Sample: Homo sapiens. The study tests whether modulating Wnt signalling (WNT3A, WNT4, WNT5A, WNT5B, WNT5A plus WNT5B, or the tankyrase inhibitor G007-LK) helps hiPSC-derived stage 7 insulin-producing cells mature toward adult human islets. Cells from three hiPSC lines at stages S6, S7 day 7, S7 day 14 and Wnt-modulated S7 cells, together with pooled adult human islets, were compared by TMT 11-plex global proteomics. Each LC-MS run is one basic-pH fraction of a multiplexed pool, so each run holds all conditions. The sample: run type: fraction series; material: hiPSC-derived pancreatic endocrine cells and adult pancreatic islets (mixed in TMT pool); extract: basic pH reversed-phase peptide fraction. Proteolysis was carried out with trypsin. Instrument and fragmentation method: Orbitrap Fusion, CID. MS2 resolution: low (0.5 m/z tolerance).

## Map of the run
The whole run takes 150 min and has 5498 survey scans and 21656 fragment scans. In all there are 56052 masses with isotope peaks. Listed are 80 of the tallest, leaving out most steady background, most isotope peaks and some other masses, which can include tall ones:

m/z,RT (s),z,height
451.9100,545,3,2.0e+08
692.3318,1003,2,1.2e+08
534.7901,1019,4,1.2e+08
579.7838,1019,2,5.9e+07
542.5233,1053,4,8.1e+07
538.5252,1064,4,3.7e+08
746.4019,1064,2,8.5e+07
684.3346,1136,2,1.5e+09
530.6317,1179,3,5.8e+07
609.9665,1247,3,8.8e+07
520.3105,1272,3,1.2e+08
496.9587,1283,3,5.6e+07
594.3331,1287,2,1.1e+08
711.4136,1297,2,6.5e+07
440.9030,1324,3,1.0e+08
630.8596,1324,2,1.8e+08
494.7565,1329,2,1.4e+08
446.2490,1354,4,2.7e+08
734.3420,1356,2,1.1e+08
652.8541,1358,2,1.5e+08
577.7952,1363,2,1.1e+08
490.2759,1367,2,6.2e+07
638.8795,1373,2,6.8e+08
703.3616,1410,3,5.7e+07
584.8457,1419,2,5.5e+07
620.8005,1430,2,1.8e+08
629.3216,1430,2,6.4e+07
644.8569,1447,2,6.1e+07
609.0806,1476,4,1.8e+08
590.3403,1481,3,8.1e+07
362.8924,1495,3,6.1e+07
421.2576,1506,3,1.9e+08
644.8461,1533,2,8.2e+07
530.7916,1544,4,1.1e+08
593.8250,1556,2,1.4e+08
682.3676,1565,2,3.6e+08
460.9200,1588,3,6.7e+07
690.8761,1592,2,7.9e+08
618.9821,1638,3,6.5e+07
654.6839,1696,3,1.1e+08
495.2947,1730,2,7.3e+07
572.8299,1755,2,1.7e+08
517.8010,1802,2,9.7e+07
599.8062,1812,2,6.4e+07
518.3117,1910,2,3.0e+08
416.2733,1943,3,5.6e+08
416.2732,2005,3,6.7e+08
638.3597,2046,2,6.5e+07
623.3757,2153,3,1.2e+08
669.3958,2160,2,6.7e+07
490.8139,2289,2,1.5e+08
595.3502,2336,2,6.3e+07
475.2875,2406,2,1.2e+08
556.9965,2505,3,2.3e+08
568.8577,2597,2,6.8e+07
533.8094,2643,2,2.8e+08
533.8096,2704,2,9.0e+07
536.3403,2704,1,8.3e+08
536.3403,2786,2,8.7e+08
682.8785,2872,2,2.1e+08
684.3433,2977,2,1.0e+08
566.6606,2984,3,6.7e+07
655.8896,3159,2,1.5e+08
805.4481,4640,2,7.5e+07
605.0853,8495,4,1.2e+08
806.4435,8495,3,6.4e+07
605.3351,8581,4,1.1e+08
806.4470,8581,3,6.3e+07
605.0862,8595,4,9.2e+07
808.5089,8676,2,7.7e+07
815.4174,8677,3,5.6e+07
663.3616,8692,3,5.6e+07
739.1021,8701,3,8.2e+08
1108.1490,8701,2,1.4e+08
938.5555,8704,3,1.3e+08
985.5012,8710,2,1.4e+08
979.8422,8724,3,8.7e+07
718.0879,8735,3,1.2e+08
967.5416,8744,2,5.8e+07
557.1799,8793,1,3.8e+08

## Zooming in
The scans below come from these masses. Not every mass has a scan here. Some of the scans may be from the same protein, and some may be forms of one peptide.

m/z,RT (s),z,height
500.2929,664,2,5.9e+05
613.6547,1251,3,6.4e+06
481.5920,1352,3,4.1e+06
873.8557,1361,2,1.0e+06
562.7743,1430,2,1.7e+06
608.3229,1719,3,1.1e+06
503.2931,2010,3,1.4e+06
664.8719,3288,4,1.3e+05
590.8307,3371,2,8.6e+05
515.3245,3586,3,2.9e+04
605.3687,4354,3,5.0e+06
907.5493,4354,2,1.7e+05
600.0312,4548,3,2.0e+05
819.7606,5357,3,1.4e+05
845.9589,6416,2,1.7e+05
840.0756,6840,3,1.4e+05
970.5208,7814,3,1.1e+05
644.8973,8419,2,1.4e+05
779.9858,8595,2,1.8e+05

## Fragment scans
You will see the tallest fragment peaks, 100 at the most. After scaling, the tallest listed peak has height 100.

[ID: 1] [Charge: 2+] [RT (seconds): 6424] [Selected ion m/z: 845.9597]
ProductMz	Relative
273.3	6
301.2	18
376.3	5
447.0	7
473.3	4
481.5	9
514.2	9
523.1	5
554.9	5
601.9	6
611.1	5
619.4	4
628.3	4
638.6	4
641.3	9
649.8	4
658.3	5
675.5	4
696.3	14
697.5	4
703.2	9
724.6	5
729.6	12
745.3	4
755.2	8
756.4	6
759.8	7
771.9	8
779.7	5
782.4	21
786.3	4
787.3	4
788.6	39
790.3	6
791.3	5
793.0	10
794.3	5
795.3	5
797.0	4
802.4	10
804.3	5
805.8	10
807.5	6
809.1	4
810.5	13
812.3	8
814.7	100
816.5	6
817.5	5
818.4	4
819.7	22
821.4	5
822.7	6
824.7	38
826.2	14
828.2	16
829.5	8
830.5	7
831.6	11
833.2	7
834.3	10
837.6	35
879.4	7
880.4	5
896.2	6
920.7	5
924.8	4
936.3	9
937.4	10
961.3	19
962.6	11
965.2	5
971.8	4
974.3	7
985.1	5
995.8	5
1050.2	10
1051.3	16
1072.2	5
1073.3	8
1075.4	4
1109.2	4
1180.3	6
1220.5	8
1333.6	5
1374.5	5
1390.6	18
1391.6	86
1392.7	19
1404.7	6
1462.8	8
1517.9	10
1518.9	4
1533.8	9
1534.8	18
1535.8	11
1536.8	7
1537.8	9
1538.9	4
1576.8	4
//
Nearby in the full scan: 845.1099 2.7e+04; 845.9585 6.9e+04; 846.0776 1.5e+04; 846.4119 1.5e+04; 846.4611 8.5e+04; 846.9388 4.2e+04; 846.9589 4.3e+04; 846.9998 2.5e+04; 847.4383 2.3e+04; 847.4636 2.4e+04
Interpretation: (tmt)-APNENGPYFLALR
Estimated confidence: fairly high, 90%
Peaks accounted for: 273.3 [a1] | 301.2 [b1] | 619.4 [y5] | 641.3 [b4] | 696.3 [y12 2+] | 755.2 [b5] | 782.4 [y6] | 794.3 [b6-H2O] | 812.3 [b6] | 879.4 [y7] | 880.4 [y7 isotope] | 936.3 [y8] | 1390.6 [y12]

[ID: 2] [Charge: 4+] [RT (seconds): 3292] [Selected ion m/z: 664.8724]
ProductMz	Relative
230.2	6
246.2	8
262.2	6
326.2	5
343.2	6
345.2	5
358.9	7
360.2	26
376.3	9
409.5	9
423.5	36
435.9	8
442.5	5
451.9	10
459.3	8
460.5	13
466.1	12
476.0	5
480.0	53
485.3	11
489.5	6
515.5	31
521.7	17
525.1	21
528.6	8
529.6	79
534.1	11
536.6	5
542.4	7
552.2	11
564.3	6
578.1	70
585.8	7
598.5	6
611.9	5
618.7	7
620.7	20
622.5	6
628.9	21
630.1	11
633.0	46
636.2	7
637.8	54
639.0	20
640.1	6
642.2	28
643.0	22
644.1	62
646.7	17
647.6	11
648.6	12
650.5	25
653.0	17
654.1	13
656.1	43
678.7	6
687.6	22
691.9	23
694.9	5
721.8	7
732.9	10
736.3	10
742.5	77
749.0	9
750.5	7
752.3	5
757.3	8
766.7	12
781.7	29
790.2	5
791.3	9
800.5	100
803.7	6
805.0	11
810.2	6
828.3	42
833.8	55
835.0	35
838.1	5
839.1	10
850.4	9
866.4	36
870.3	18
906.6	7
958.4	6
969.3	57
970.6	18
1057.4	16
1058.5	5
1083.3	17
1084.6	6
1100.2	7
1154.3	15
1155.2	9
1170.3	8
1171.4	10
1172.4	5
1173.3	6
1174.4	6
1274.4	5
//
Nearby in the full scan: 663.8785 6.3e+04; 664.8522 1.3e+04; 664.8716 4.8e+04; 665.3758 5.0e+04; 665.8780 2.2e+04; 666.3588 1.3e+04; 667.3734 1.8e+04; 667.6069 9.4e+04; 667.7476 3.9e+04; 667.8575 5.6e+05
Interpretation: (tmt)-EK(tmt)ELVPEVPEEQGSK(tmt)DR
Estimated confidence: high, 99%
Peaks accounted for: 423.5 [b3 2+] | 460.5 [y6 2+] | 480.0 [b4 2+] | 529.6 [b5 2+] | 534.1 [y12 3+] | 578.1 [b6 2+] | 637.8 [y9 2+] | 687.6 [y10 2+] | 691.9 [b8 2+] | 791.3 [y5] | 800.5 [y12 2+] | 805.0 [b10 2+] | 828.3 [b16 3+] | 850.4 [y13 2+] | 906.6 [y14 2+]

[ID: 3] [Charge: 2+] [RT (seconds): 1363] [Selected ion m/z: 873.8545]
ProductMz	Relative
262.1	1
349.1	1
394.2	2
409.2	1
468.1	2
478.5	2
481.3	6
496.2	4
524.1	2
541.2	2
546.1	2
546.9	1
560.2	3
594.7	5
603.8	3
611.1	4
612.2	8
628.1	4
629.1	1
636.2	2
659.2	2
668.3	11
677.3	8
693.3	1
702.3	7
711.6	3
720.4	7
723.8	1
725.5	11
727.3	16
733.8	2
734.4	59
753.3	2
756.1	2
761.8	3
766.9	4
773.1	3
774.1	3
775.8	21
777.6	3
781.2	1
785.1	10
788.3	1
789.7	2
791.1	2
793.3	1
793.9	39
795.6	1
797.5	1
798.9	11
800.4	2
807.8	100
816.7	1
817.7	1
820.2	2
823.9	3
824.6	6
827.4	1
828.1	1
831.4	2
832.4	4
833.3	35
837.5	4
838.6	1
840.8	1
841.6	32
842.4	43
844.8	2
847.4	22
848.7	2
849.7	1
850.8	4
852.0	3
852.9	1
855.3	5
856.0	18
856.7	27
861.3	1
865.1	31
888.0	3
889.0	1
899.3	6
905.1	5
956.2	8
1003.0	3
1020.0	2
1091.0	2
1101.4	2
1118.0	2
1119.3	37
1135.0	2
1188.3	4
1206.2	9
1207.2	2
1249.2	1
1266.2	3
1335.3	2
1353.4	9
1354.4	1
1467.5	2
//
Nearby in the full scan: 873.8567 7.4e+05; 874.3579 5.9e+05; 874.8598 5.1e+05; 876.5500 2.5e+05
Interpretation: (tmt)-GGHMDDGGYSM(ox)NFN
Estimated confidence: high, 99%
Peaks accounted for: 481.3 [b3] | 524.1 [y4-NH3] | 611.1 [y5-NH3] | 612.2 [b4] | 628.1 [y5] | 629.1 [y5 isotope] | 668.3 [b11-H2O 2+] | 677.3 [b11 2+] | 702.3 [y12 2+] | 727.3 [b5] | 734.4 [b12 2+] | 773.1 [y6-H2O] | 774.1 [y6-NH3] | 798.9 [b13-H2O 2+] | 807.8 [b13 2+] | 842.4 [b6] | 865.1 [parent-H2O 2+] | 899.3 [b7] | 905.1 [y8] | 956.2 [b8] | 1119.3 [b9] | 1188.3 [b10-H2O] | 1206.2 [b10] | 1207.2 [b10 isotope] | 1266.2 [y11] | 1353.4 [b11] | 1354.4 [b11 isotope]

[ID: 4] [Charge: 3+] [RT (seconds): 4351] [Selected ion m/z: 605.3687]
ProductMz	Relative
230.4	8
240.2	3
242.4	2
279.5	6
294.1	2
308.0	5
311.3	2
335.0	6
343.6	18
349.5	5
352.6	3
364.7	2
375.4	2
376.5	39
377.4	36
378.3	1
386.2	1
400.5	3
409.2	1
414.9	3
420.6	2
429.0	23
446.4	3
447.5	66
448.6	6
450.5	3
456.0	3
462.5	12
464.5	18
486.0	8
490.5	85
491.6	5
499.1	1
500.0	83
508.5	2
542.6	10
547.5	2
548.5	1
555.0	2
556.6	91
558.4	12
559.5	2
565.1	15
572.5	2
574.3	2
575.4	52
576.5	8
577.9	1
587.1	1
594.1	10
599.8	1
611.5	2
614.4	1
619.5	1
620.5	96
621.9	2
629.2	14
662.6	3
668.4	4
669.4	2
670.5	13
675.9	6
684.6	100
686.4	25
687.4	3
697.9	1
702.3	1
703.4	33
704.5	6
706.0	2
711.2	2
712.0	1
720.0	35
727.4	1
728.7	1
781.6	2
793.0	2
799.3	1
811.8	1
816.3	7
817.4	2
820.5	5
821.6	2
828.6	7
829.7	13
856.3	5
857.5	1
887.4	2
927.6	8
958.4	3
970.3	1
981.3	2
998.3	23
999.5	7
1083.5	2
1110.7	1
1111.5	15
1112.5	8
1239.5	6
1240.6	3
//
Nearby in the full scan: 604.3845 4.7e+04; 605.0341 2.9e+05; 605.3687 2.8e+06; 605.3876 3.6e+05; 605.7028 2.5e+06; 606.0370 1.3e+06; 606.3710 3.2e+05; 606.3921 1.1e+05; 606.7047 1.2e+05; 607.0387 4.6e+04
Interpretation: (tmt)-RVELEAALQQAK(tmt)
Estimated confidence: high, 99%
Peaks accounted for: 376.5 [y1] | 429.0 [b5 2+] | 447.5 [y2] | 448.6 [y2 isotope] | 464.5 [b6 2+] | 500.0 [b7 2+] | 556.6 [b8 2+] | 558.4 [y3-NH3] | 559.5 [y3-NH3 isotope] | 575.4 [y3] | 576.5 [y3 isotope] | 620.5 [b9 2+] | 684.6 [b10 2+] | 686.4 [y4-NH3] | 687.4 [y4-NH3 isotope] | 703.4 [y4] | 704.5 [y4 isotope] | 720.0 [b11 2+] | 887.4 [y6] | 927.6 [b6] | 998.3 [b7] | 999.5 [b7 isotope] | 1111.5 [b8] | 1112.5 [b8 isotope]

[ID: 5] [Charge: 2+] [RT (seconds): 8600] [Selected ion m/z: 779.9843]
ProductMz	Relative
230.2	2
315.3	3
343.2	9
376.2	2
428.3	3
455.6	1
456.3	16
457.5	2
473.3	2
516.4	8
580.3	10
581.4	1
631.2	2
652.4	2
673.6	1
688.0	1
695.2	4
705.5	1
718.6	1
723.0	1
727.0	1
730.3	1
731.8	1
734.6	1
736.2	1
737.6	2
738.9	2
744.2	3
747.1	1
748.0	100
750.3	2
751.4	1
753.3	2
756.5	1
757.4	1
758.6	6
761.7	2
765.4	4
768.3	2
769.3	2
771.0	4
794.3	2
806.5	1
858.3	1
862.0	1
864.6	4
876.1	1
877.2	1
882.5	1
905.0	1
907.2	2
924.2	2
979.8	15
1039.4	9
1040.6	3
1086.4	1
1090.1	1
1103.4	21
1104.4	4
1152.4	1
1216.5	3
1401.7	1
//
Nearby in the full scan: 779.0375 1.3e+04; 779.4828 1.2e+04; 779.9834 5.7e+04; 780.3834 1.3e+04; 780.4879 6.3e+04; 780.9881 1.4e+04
Interpretation: (tmt)-LIPVLVN(deam)GM(ox)K(tmt)
Estimated confidence: high, 99%
Peaks accounted for: 315.3 [a1] | 343.2 [b1] | 428.3 [a2] | 456.3 [b2] | 580.3 [y3] | 581.4 [y3 isotope] | 652.4 [b4] | 695.2 [y4] | 737.6 [a5] | 765.4 [b5] | 771.0 [parent-H2O 2+] | 794.3 [y5] | 864.6 [b6] | 979.8 [b7] | 1103.4 [y8] | 1104.4 [y8 isotope] | 1216.5 [y9]

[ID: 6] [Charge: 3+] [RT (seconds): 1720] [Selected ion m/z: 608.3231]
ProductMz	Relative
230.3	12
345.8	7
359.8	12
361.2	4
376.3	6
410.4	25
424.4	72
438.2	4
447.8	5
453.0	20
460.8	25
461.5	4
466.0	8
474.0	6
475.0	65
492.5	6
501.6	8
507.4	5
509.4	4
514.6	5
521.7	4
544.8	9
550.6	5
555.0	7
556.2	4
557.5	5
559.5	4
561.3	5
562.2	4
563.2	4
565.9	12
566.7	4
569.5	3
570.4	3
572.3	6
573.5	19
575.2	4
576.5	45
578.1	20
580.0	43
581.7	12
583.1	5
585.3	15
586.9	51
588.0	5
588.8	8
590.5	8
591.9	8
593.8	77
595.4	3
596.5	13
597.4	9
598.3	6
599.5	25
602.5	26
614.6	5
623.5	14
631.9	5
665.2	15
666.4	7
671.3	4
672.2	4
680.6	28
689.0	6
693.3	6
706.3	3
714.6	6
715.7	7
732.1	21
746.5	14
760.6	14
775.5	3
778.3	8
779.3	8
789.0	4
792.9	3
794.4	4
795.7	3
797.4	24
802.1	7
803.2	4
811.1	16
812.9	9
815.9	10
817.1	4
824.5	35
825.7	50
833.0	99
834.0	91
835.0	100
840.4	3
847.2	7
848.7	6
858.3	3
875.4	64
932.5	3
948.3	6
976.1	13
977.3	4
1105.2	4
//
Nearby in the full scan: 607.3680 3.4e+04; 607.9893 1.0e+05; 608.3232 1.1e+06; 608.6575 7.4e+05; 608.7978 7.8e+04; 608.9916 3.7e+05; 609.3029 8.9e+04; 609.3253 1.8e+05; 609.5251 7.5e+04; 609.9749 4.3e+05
Interpretation: (tmt)-MK(tmt)ETPLSNC(cam)ER
Estimated confidence: high, 99%
Peaks accounted for: 359.8 [b2 2+] | 361.2 [b1] | 424.4 [b3 2+] | 438.2 [y7 2+] | 475.0 [b4 2+] | 578.1 [y4] | 580.0 [b6 2+] | 602.5 [parent-H2O 3+] | 623.5 [b7 2+] | 665.2 [y5] | 666.4 [y5 isotope] | 680.6 [b8 2+] | 732.1 [y10 2+] | 760.6 [b9 2+] | 778.3 [y6] | 815.9 [b10-H2O 2+] | 875.4 [y7]

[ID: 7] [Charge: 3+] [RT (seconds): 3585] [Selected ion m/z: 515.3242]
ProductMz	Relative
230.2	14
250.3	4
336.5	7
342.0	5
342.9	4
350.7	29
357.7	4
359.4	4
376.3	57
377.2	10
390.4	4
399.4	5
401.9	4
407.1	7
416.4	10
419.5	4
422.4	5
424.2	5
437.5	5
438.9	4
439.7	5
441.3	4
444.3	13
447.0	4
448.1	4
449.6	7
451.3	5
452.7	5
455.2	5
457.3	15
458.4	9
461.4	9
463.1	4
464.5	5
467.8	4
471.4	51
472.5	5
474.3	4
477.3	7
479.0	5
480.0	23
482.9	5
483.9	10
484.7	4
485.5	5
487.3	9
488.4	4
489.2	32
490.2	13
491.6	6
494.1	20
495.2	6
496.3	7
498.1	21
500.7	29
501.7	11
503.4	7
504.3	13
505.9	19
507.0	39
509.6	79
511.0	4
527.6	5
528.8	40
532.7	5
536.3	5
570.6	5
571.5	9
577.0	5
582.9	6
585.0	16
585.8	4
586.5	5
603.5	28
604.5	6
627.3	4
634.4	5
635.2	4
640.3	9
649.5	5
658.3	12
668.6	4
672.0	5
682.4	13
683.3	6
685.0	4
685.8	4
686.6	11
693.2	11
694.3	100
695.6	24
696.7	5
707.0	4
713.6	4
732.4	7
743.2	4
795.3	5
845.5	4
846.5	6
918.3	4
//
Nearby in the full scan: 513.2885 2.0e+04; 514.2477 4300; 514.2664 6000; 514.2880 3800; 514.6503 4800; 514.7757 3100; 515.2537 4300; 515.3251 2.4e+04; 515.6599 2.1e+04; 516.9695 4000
Interpretation: (tmt)-LRAEIENIK(tmt)
Estimated confidence: fairly high, 95%
Peaks accounted for: 350.7 [b4 2+] | 376.3 [y1] | 377.2 [y1 isotope] | 471.4 [b6 2+ or a2] | 489.2 [y2] | 490.2 [y2 isotope] | 509.6 [parent-H2O 3+] | 528.8 [b7 2+] | 585.0 [b8 2+] | 603.5 [y3] | 604.5 [y3 isotope] | 732.4 [y4]

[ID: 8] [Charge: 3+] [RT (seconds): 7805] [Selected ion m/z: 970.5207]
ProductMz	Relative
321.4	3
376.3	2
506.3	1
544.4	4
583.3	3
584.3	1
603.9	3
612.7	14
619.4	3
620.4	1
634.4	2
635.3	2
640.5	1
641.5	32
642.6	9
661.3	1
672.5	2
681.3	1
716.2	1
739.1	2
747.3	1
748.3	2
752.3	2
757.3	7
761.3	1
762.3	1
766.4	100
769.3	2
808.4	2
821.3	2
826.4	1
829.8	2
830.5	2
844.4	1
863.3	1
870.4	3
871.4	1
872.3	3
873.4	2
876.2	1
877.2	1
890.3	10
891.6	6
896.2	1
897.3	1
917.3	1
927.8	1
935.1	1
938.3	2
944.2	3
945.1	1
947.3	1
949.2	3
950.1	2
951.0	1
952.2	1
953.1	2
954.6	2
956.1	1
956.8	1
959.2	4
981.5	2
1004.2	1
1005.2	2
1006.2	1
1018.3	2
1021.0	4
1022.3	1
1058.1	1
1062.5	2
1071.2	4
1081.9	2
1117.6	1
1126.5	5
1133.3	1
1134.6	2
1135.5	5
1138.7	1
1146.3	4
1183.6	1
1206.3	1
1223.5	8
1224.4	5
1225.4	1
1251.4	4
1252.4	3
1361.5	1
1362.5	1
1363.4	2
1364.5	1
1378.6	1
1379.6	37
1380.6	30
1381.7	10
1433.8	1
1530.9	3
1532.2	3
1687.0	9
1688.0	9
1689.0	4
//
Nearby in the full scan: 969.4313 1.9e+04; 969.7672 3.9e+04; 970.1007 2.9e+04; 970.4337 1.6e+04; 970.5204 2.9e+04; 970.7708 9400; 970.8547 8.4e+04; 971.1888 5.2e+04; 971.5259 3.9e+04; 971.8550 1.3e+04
Interpretation: (tmt)-FELPM(ox)GTTEQPPLPQQTQPPAK(tmt)
Estimated confidence: high, 99%
Peaks accounted for: 321.4 [y4 2+] | 544.4 [y3] | 612.7 [y9 2+] | 619.4 [b3] | 620.4 [b3 isotope] | 641.5 [y4] | 642.6 [y4 isotope] | 739.1 [b11 2+] | 766.4 [y12 2+] | 769.3 [y5] | 829.8 [y13 2+] | 870.4 [y6] | 871.4 [y6 isotope] | 1071.2 [b17 2+] | 1146.3 [y19 2+] | 1379.6 [b10] | 1380.6 [b10 isotope] | 1530.9 [y12] | 1687.0 [b13] | 1688.0 [b13 isotope]

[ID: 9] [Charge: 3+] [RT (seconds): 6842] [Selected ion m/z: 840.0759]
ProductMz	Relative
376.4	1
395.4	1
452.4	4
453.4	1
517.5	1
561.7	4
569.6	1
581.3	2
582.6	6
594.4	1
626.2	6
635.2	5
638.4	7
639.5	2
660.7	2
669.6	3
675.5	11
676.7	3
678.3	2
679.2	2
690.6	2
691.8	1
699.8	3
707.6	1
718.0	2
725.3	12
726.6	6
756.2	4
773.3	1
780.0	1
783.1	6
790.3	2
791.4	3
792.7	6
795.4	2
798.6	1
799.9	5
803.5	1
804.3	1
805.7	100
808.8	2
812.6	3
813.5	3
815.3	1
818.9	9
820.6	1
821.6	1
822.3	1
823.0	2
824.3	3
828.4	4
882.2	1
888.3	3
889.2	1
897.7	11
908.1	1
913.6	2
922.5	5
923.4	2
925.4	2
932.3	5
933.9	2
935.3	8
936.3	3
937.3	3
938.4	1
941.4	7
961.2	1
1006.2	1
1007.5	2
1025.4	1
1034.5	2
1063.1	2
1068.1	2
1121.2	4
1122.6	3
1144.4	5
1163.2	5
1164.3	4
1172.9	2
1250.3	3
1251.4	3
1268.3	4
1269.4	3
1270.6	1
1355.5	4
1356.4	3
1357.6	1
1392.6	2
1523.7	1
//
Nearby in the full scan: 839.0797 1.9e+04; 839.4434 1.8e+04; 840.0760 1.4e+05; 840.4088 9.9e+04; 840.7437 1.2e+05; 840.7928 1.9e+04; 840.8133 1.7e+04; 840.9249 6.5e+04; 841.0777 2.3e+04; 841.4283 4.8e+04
Interpretation: (tmt)-SVTGTPYWM(ox)SPEVISGEGYGR
Estimated confidence: high, 99%
Peaks accounted for: 638.4 [y6] | 639.5 [y6 isotope] | 675.5 [b5] | 725.3 [y7] | 791.4 [b12 2+] | 888.3 [b14-H2O 2+] | 897.7 [b14 2+] | 922.5 [y16 2+] | 935.3 [b7] | 936.3 [b7 isotope] | 1268.3 [b9] | 1269.4 [b9 isotope] | 1355.5 [b10] | 1356.4 [b10 isotope]

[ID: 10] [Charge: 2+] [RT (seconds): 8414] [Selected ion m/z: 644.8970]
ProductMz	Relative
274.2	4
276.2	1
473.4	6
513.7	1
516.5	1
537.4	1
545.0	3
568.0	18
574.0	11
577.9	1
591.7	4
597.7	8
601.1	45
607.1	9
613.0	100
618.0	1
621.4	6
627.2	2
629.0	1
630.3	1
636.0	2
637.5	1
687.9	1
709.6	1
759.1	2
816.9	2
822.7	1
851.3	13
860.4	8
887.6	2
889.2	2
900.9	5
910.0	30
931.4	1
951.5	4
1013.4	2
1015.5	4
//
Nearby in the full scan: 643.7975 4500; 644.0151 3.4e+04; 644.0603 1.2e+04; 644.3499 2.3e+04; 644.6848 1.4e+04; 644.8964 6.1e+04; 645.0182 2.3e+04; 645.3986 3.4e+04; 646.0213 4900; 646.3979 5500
Interpretation: (tmt)-ALVM(ox)LLEVR
Estimated confidence: fairly high, 90%
Peaks accounted for: 274.2 [y2] | 636.0 [parent-H2O 2+] | 1015.5 [b7]

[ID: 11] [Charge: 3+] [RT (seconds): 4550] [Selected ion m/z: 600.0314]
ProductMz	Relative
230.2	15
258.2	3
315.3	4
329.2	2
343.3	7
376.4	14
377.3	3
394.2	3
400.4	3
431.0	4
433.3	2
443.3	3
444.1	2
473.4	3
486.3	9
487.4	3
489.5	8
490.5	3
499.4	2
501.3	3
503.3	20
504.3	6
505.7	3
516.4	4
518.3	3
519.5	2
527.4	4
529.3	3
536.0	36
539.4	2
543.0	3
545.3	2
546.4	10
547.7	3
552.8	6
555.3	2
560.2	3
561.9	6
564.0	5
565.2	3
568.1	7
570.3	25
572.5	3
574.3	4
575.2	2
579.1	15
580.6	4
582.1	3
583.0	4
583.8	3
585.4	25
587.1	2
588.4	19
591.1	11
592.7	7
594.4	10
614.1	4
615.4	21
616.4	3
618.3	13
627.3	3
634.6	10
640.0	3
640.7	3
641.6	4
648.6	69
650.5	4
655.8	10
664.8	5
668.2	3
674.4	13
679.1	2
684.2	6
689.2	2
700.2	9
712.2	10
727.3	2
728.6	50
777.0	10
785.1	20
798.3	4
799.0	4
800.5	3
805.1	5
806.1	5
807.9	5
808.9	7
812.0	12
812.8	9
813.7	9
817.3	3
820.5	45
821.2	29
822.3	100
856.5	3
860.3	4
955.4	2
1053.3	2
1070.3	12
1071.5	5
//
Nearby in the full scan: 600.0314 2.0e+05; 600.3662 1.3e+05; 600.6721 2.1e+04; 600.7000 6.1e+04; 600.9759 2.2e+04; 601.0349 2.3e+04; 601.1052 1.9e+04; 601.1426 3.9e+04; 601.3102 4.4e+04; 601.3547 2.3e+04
Interpretation: (tmt)-IGTNLPLK(tmt)PC(cam)AR
Estimated confidence: high, 99%
Peaks accounted for: 315.3 [a1] | 343.3 [b1] | 400.4 [b2] | 473.4 [a3] | 486.3 [y4-NH3 or y11 3+] | 501.3 [b3] | 503.3 [y4] | 504.3 [y4 isotope] | 536.0 [y7 2+] | 594.4 [parent-H2O 3+] | 615.4 [b4] | 616.4 [b4 isotope] | 648.6 [b8 2+] | 700.2 [y10 2+] | 728.6 [y11 2+ or b5] | 777.0 [b10 2+]

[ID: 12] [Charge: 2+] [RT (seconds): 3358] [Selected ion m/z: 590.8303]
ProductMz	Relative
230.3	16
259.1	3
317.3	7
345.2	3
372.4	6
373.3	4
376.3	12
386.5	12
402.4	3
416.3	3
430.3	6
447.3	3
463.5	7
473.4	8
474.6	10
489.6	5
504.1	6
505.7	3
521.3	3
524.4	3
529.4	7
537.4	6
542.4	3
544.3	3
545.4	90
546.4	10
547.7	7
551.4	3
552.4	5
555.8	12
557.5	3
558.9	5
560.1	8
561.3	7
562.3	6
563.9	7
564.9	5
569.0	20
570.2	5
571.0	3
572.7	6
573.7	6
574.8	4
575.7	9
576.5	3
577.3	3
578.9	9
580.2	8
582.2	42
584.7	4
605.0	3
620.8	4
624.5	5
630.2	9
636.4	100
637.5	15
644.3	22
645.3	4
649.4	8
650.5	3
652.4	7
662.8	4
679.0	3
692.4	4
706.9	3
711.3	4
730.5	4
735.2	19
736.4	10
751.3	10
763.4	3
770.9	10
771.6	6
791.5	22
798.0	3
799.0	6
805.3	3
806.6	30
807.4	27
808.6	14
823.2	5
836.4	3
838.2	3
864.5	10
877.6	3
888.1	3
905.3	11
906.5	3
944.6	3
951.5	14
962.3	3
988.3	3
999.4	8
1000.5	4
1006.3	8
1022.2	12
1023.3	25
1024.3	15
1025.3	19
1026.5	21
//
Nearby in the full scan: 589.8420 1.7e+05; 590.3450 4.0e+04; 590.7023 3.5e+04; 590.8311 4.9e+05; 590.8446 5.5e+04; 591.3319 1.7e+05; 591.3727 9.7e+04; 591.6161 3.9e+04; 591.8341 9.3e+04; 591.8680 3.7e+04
Interpretation: (tmt)-SIDVFNTR
Estimated confidence: high, 99%
Peaks accounted for: 259.1 [y2-NH3] | 317.3 [b1] | 376.3 [y6 2+] | 402.4 [a2] | 430.3 [b2] | 545.4 [b3] | 546.4 [b3 isotope] | 582.2 [parent-H2O 2+] | 636.4 [y5] | 637.5 [y5 isotope] | 644.3 [b4] | 645.3 [b4 isotope] | 751.3 [y6] | 791.5 [b5] | 864.5 [y7] | 905.3 [b6]

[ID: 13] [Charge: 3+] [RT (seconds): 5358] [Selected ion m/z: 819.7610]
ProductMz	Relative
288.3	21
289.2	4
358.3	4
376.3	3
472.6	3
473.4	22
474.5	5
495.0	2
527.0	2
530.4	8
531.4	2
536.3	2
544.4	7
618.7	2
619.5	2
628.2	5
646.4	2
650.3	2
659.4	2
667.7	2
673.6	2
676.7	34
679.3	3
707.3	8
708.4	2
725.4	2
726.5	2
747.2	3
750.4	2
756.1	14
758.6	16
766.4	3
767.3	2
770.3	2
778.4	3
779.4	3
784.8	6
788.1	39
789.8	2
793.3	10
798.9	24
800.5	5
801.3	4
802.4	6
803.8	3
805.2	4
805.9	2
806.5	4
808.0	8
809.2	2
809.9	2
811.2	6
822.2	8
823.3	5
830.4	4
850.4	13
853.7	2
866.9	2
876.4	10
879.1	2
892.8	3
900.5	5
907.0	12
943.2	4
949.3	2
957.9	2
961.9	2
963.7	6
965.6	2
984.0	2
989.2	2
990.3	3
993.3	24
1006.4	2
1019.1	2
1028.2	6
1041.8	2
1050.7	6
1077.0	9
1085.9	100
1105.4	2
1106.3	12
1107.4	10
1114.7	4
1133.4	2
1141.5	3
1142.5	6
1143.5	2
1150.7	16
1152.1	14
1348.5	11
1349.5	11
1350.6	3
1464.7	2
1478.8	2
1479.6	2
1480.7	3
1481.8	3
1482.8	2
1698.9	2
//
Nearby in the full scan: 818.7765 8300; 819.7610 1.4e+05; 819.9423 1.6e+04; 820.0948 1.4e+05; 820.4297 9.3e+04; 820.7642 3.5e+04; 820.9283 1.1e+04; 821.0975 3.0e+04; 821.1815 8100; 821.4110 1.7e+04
Interpretation: (tmt)-QDAYDGK(tmt)DYIALNEDLR
Estimated confidence: high, 99%
Peaks accounted for: 288.3 [y2] | 358.3 [b1] | 473.4 [b2] | 474.5 [b2 isotope] | 544.4 [b3] | 646.4 [y5] | 676.7 [b8 2+] | 707.3 [b4] | 708.4 [b4 isotope] | 822.2 [b5] | 823.3 [b5 isotope] | 830.4 [y7] | 850.4 [b11 2+] | 876.4 [y13 2+] | 963.7 [b13 2+] | 993.3 [y15 2+] | 1028.2 [b14 2+] | 1050.7 [y16 2+] | 1085.9 [b15 2+] | 1106.3 [y9] | 1107.4 [y9 isotope] | 1698.9 [b11]

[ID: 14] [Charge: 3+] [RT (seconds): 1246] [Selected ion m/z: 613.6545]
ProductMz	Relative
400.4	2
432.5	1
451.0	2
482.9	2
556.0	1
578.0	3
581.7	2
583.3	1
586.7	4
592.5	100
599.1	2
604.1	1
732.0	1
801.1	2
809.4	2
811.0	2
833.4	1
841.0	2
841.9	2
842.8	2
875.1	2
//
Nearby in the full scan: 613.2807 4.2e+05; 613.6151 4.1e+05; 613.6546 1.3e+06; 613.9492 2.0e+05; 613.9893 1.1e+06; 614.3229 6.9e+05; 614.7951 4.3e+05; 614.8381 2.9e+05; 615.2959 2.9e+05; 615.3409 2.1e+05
Interpretation: (tmt)-M(ox)K(tmt)ETPLSNC(cam)ER
Estimated confidence: fairly high, 90%
Peaks accounted for: no ion series assigned

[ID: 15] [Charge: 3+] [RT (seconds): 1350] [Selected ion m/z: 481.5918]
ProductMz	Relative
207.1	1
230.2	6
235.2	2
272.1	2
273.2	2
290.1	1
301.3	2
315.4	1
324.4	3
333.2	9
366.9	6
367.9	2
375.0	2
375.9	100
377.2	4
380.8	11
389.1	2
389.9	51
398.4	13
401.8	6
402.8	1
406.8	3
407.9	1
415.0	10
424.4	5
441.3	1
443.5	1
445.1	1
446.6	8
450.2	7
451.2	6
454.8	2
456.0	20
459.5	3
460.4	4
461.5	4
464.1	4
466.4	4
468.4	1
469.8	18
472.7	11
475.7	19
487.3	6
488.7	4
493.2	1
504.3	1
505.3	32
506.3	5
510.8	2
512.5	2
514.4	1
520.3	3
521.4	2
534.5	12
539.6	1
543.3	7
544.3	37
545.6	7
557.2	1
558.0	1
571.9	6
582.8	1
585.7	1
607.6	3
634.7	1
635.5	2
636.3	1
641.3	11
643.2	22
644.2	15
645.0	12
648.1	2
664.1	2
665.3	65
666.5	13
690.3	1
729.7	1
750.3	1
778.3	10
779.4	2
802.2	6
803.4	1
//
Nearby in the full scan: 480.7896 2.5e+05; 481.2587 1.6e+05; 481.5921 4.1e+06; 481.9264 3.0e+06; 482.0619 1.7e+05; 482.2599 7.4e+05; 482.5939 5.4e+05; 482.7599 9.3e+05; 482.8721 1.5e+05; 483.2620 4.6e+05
Interpretation: (tmt)-AWGPHC(cam)EK(tmt)
Estimated confidence: high, 99%
Peaks accounted for: 301.3 [b1] | 333.2 [y3 2+] | 375.9 [y1] | 380.8 [b5-H2O 2+] | 389.9 [b5 2+] | 401.8 [y4 2+] | 450.2 [y5 2+] | 469.8 [b6 2+ or y6-H2O 2+] | 475.7 [parent-H2O 3+] | 505.3 [y2] | 506.3 [y2 isotope] | 534.5 [b7 2+] | 544.3 [b3] | 571.9 [y7 2+] | 641.3 [b4] | 665.3 [y3] | 778.3 [b5] | 779.4 [b5 isotope] | 802.2 [y4] | 803.4 [y4 isotope]

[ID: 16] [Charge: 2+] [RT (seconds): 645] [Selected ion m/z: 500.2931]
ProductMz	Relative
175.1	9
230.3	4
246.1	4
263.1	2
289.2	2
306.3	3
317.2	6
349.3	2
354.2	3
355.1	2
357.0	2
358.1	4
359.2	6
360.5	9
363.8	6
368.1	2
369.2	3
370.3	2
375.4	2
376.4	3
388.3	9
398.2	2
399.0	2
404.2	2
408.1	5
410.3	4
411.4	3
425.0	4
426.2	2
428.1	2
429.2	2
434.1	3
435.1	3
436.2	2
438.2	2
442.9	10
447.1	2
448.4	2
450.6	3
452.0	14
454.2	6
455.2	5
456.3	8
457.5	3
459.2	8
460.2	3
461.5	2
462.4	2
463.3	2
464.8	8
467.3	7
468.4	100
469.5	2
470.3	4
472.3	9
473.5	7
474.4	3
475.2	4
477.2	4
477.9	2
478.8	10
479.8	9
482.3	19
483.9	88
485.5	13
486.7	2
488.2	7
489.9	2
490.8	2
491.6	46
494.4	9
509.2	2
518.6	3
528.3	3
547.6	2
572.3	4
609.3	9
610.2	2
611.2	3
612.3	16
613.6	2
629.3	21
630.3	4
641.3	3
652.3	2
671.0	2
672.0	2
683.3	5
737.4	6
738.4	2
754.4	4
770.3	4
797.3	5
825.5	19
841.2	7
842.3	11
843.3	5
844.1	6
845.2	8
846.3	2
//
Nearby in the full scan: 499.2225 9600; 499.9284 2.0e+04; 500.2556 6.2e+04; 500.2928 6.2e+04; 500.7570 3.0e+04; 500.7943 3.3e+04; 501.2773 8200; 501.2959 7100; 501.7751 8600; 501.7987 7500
Interpretation: (tmt)-SAPSGPVR
Estimated confidence: fairly high, 95%
Peaks accounted for: 175.1 [y1] | 289.2 [a1] | 317.2 [b1] | 354.2 [y3-NH3] | 388.3 [b2] | 467.3 [b3-H2O] | 485.5 [b3] | 486.7 [b3 isotope] | 491.6 [parent-H2O 2+] | 572.3 [b4] | 612.3 [y6] | 629.3 [b5] | 630.3 [b5 isotope] | 825.5 [b7]

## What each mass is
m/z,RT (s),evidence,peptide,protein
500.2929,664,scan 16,(tmt)-SAPSGPVR,RBMX
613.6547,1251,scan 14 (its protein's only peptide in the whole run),(tmt)-M(ox)K(tmt)ETPLSNC(cam)ER,EXOSC9 (rests on one peptide)
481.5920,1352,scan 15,(tmt)-AWGPHC(cam)EK(tmt),LTBP1
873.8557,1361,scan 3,(tmt)-GGHMDDGGYSM(ox)NFN,RBMX (or a close relative)
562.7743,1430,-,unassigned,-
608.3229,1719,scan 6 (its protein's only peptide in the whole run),(tmt)-MK(tmt)ETPLSNC(cam)ER,EXOSC9 (rests on one peptide)
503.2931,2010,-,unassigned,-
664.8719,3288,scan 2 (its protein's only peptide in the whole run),(tmt)-EK(tmt)ELVPEVPEEQGSK(tmt)DR,MAP1A (rests on one peptide)
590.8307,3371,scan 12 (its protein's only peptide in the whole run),(tmt)-SIDVFNTR,PRTG (rests on one peptide)
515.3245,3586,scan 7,(tmt)-LRAEIENIK(tmt),"KRT4 (or a close relative), a contaminant"
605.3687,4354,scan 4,(tmt)-RVELEAALQQAK(tmt),"KRT4 (or a close relative), a contaminant"
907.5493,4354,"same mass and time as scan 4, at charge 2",(tmt)-RVELEAALQQAK(tmt),"KRT4 (or a close relative), a contaminant"
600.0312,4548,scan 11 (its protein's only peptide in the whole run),(tmt)-IGTNLPLK(tmt)PC(cam)AR,MTFR1L (rests on one peptide)
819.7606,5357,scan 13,(tmt)-QDAYDGK(tmt)DYIALNEDLR,HLA-A
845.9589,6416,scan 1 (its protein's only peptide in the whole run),(tmt)-APNENGPYFLALR,PLA2G15 (rests on one peptide)
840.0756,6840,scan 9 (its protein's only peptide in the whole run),(tmt)-SVTGTPYWM(ox)SPEVISGEGYGR,MAP3K2 (or a close relative) (rests on one peptide)
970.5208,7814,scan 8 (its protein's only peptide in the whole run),(tmt)-FELPM(ox)GTTEQPPLPQQTQPPAK(tmt),CPSF4 (rests on one peptide)
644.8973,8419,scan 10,(tmt)-ALVM(ox)LLEVR,TNPO1 (or a close relative)
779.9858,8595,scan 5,(tmt)-LIPVLVN(deam)GM(ox)K(tmt),TNPO1

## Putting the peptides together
- Scans 3 and 16: 2 peptides of RNA-binding motif protein, X chromosome (RBMX, P38159). These scans cover residues 126-139 and 165-172 of its 391 residues. 1 of the peptides could also come from a close relative.
- Scans 4 and 7: 2 peptides of Keratin, type II cytoskeletal 4 (KRT4, P19013), a common contaminant. These scans cover residues 365-373 and 401-412 of its 520 residues.
- Scans 5 and 10: 2 peptides of Transportin-1 (TNPO1, Q92973). These scans cover residues 246-254 and 308-317 of its 898 residues. 1 of the peptides could also come from a close relative.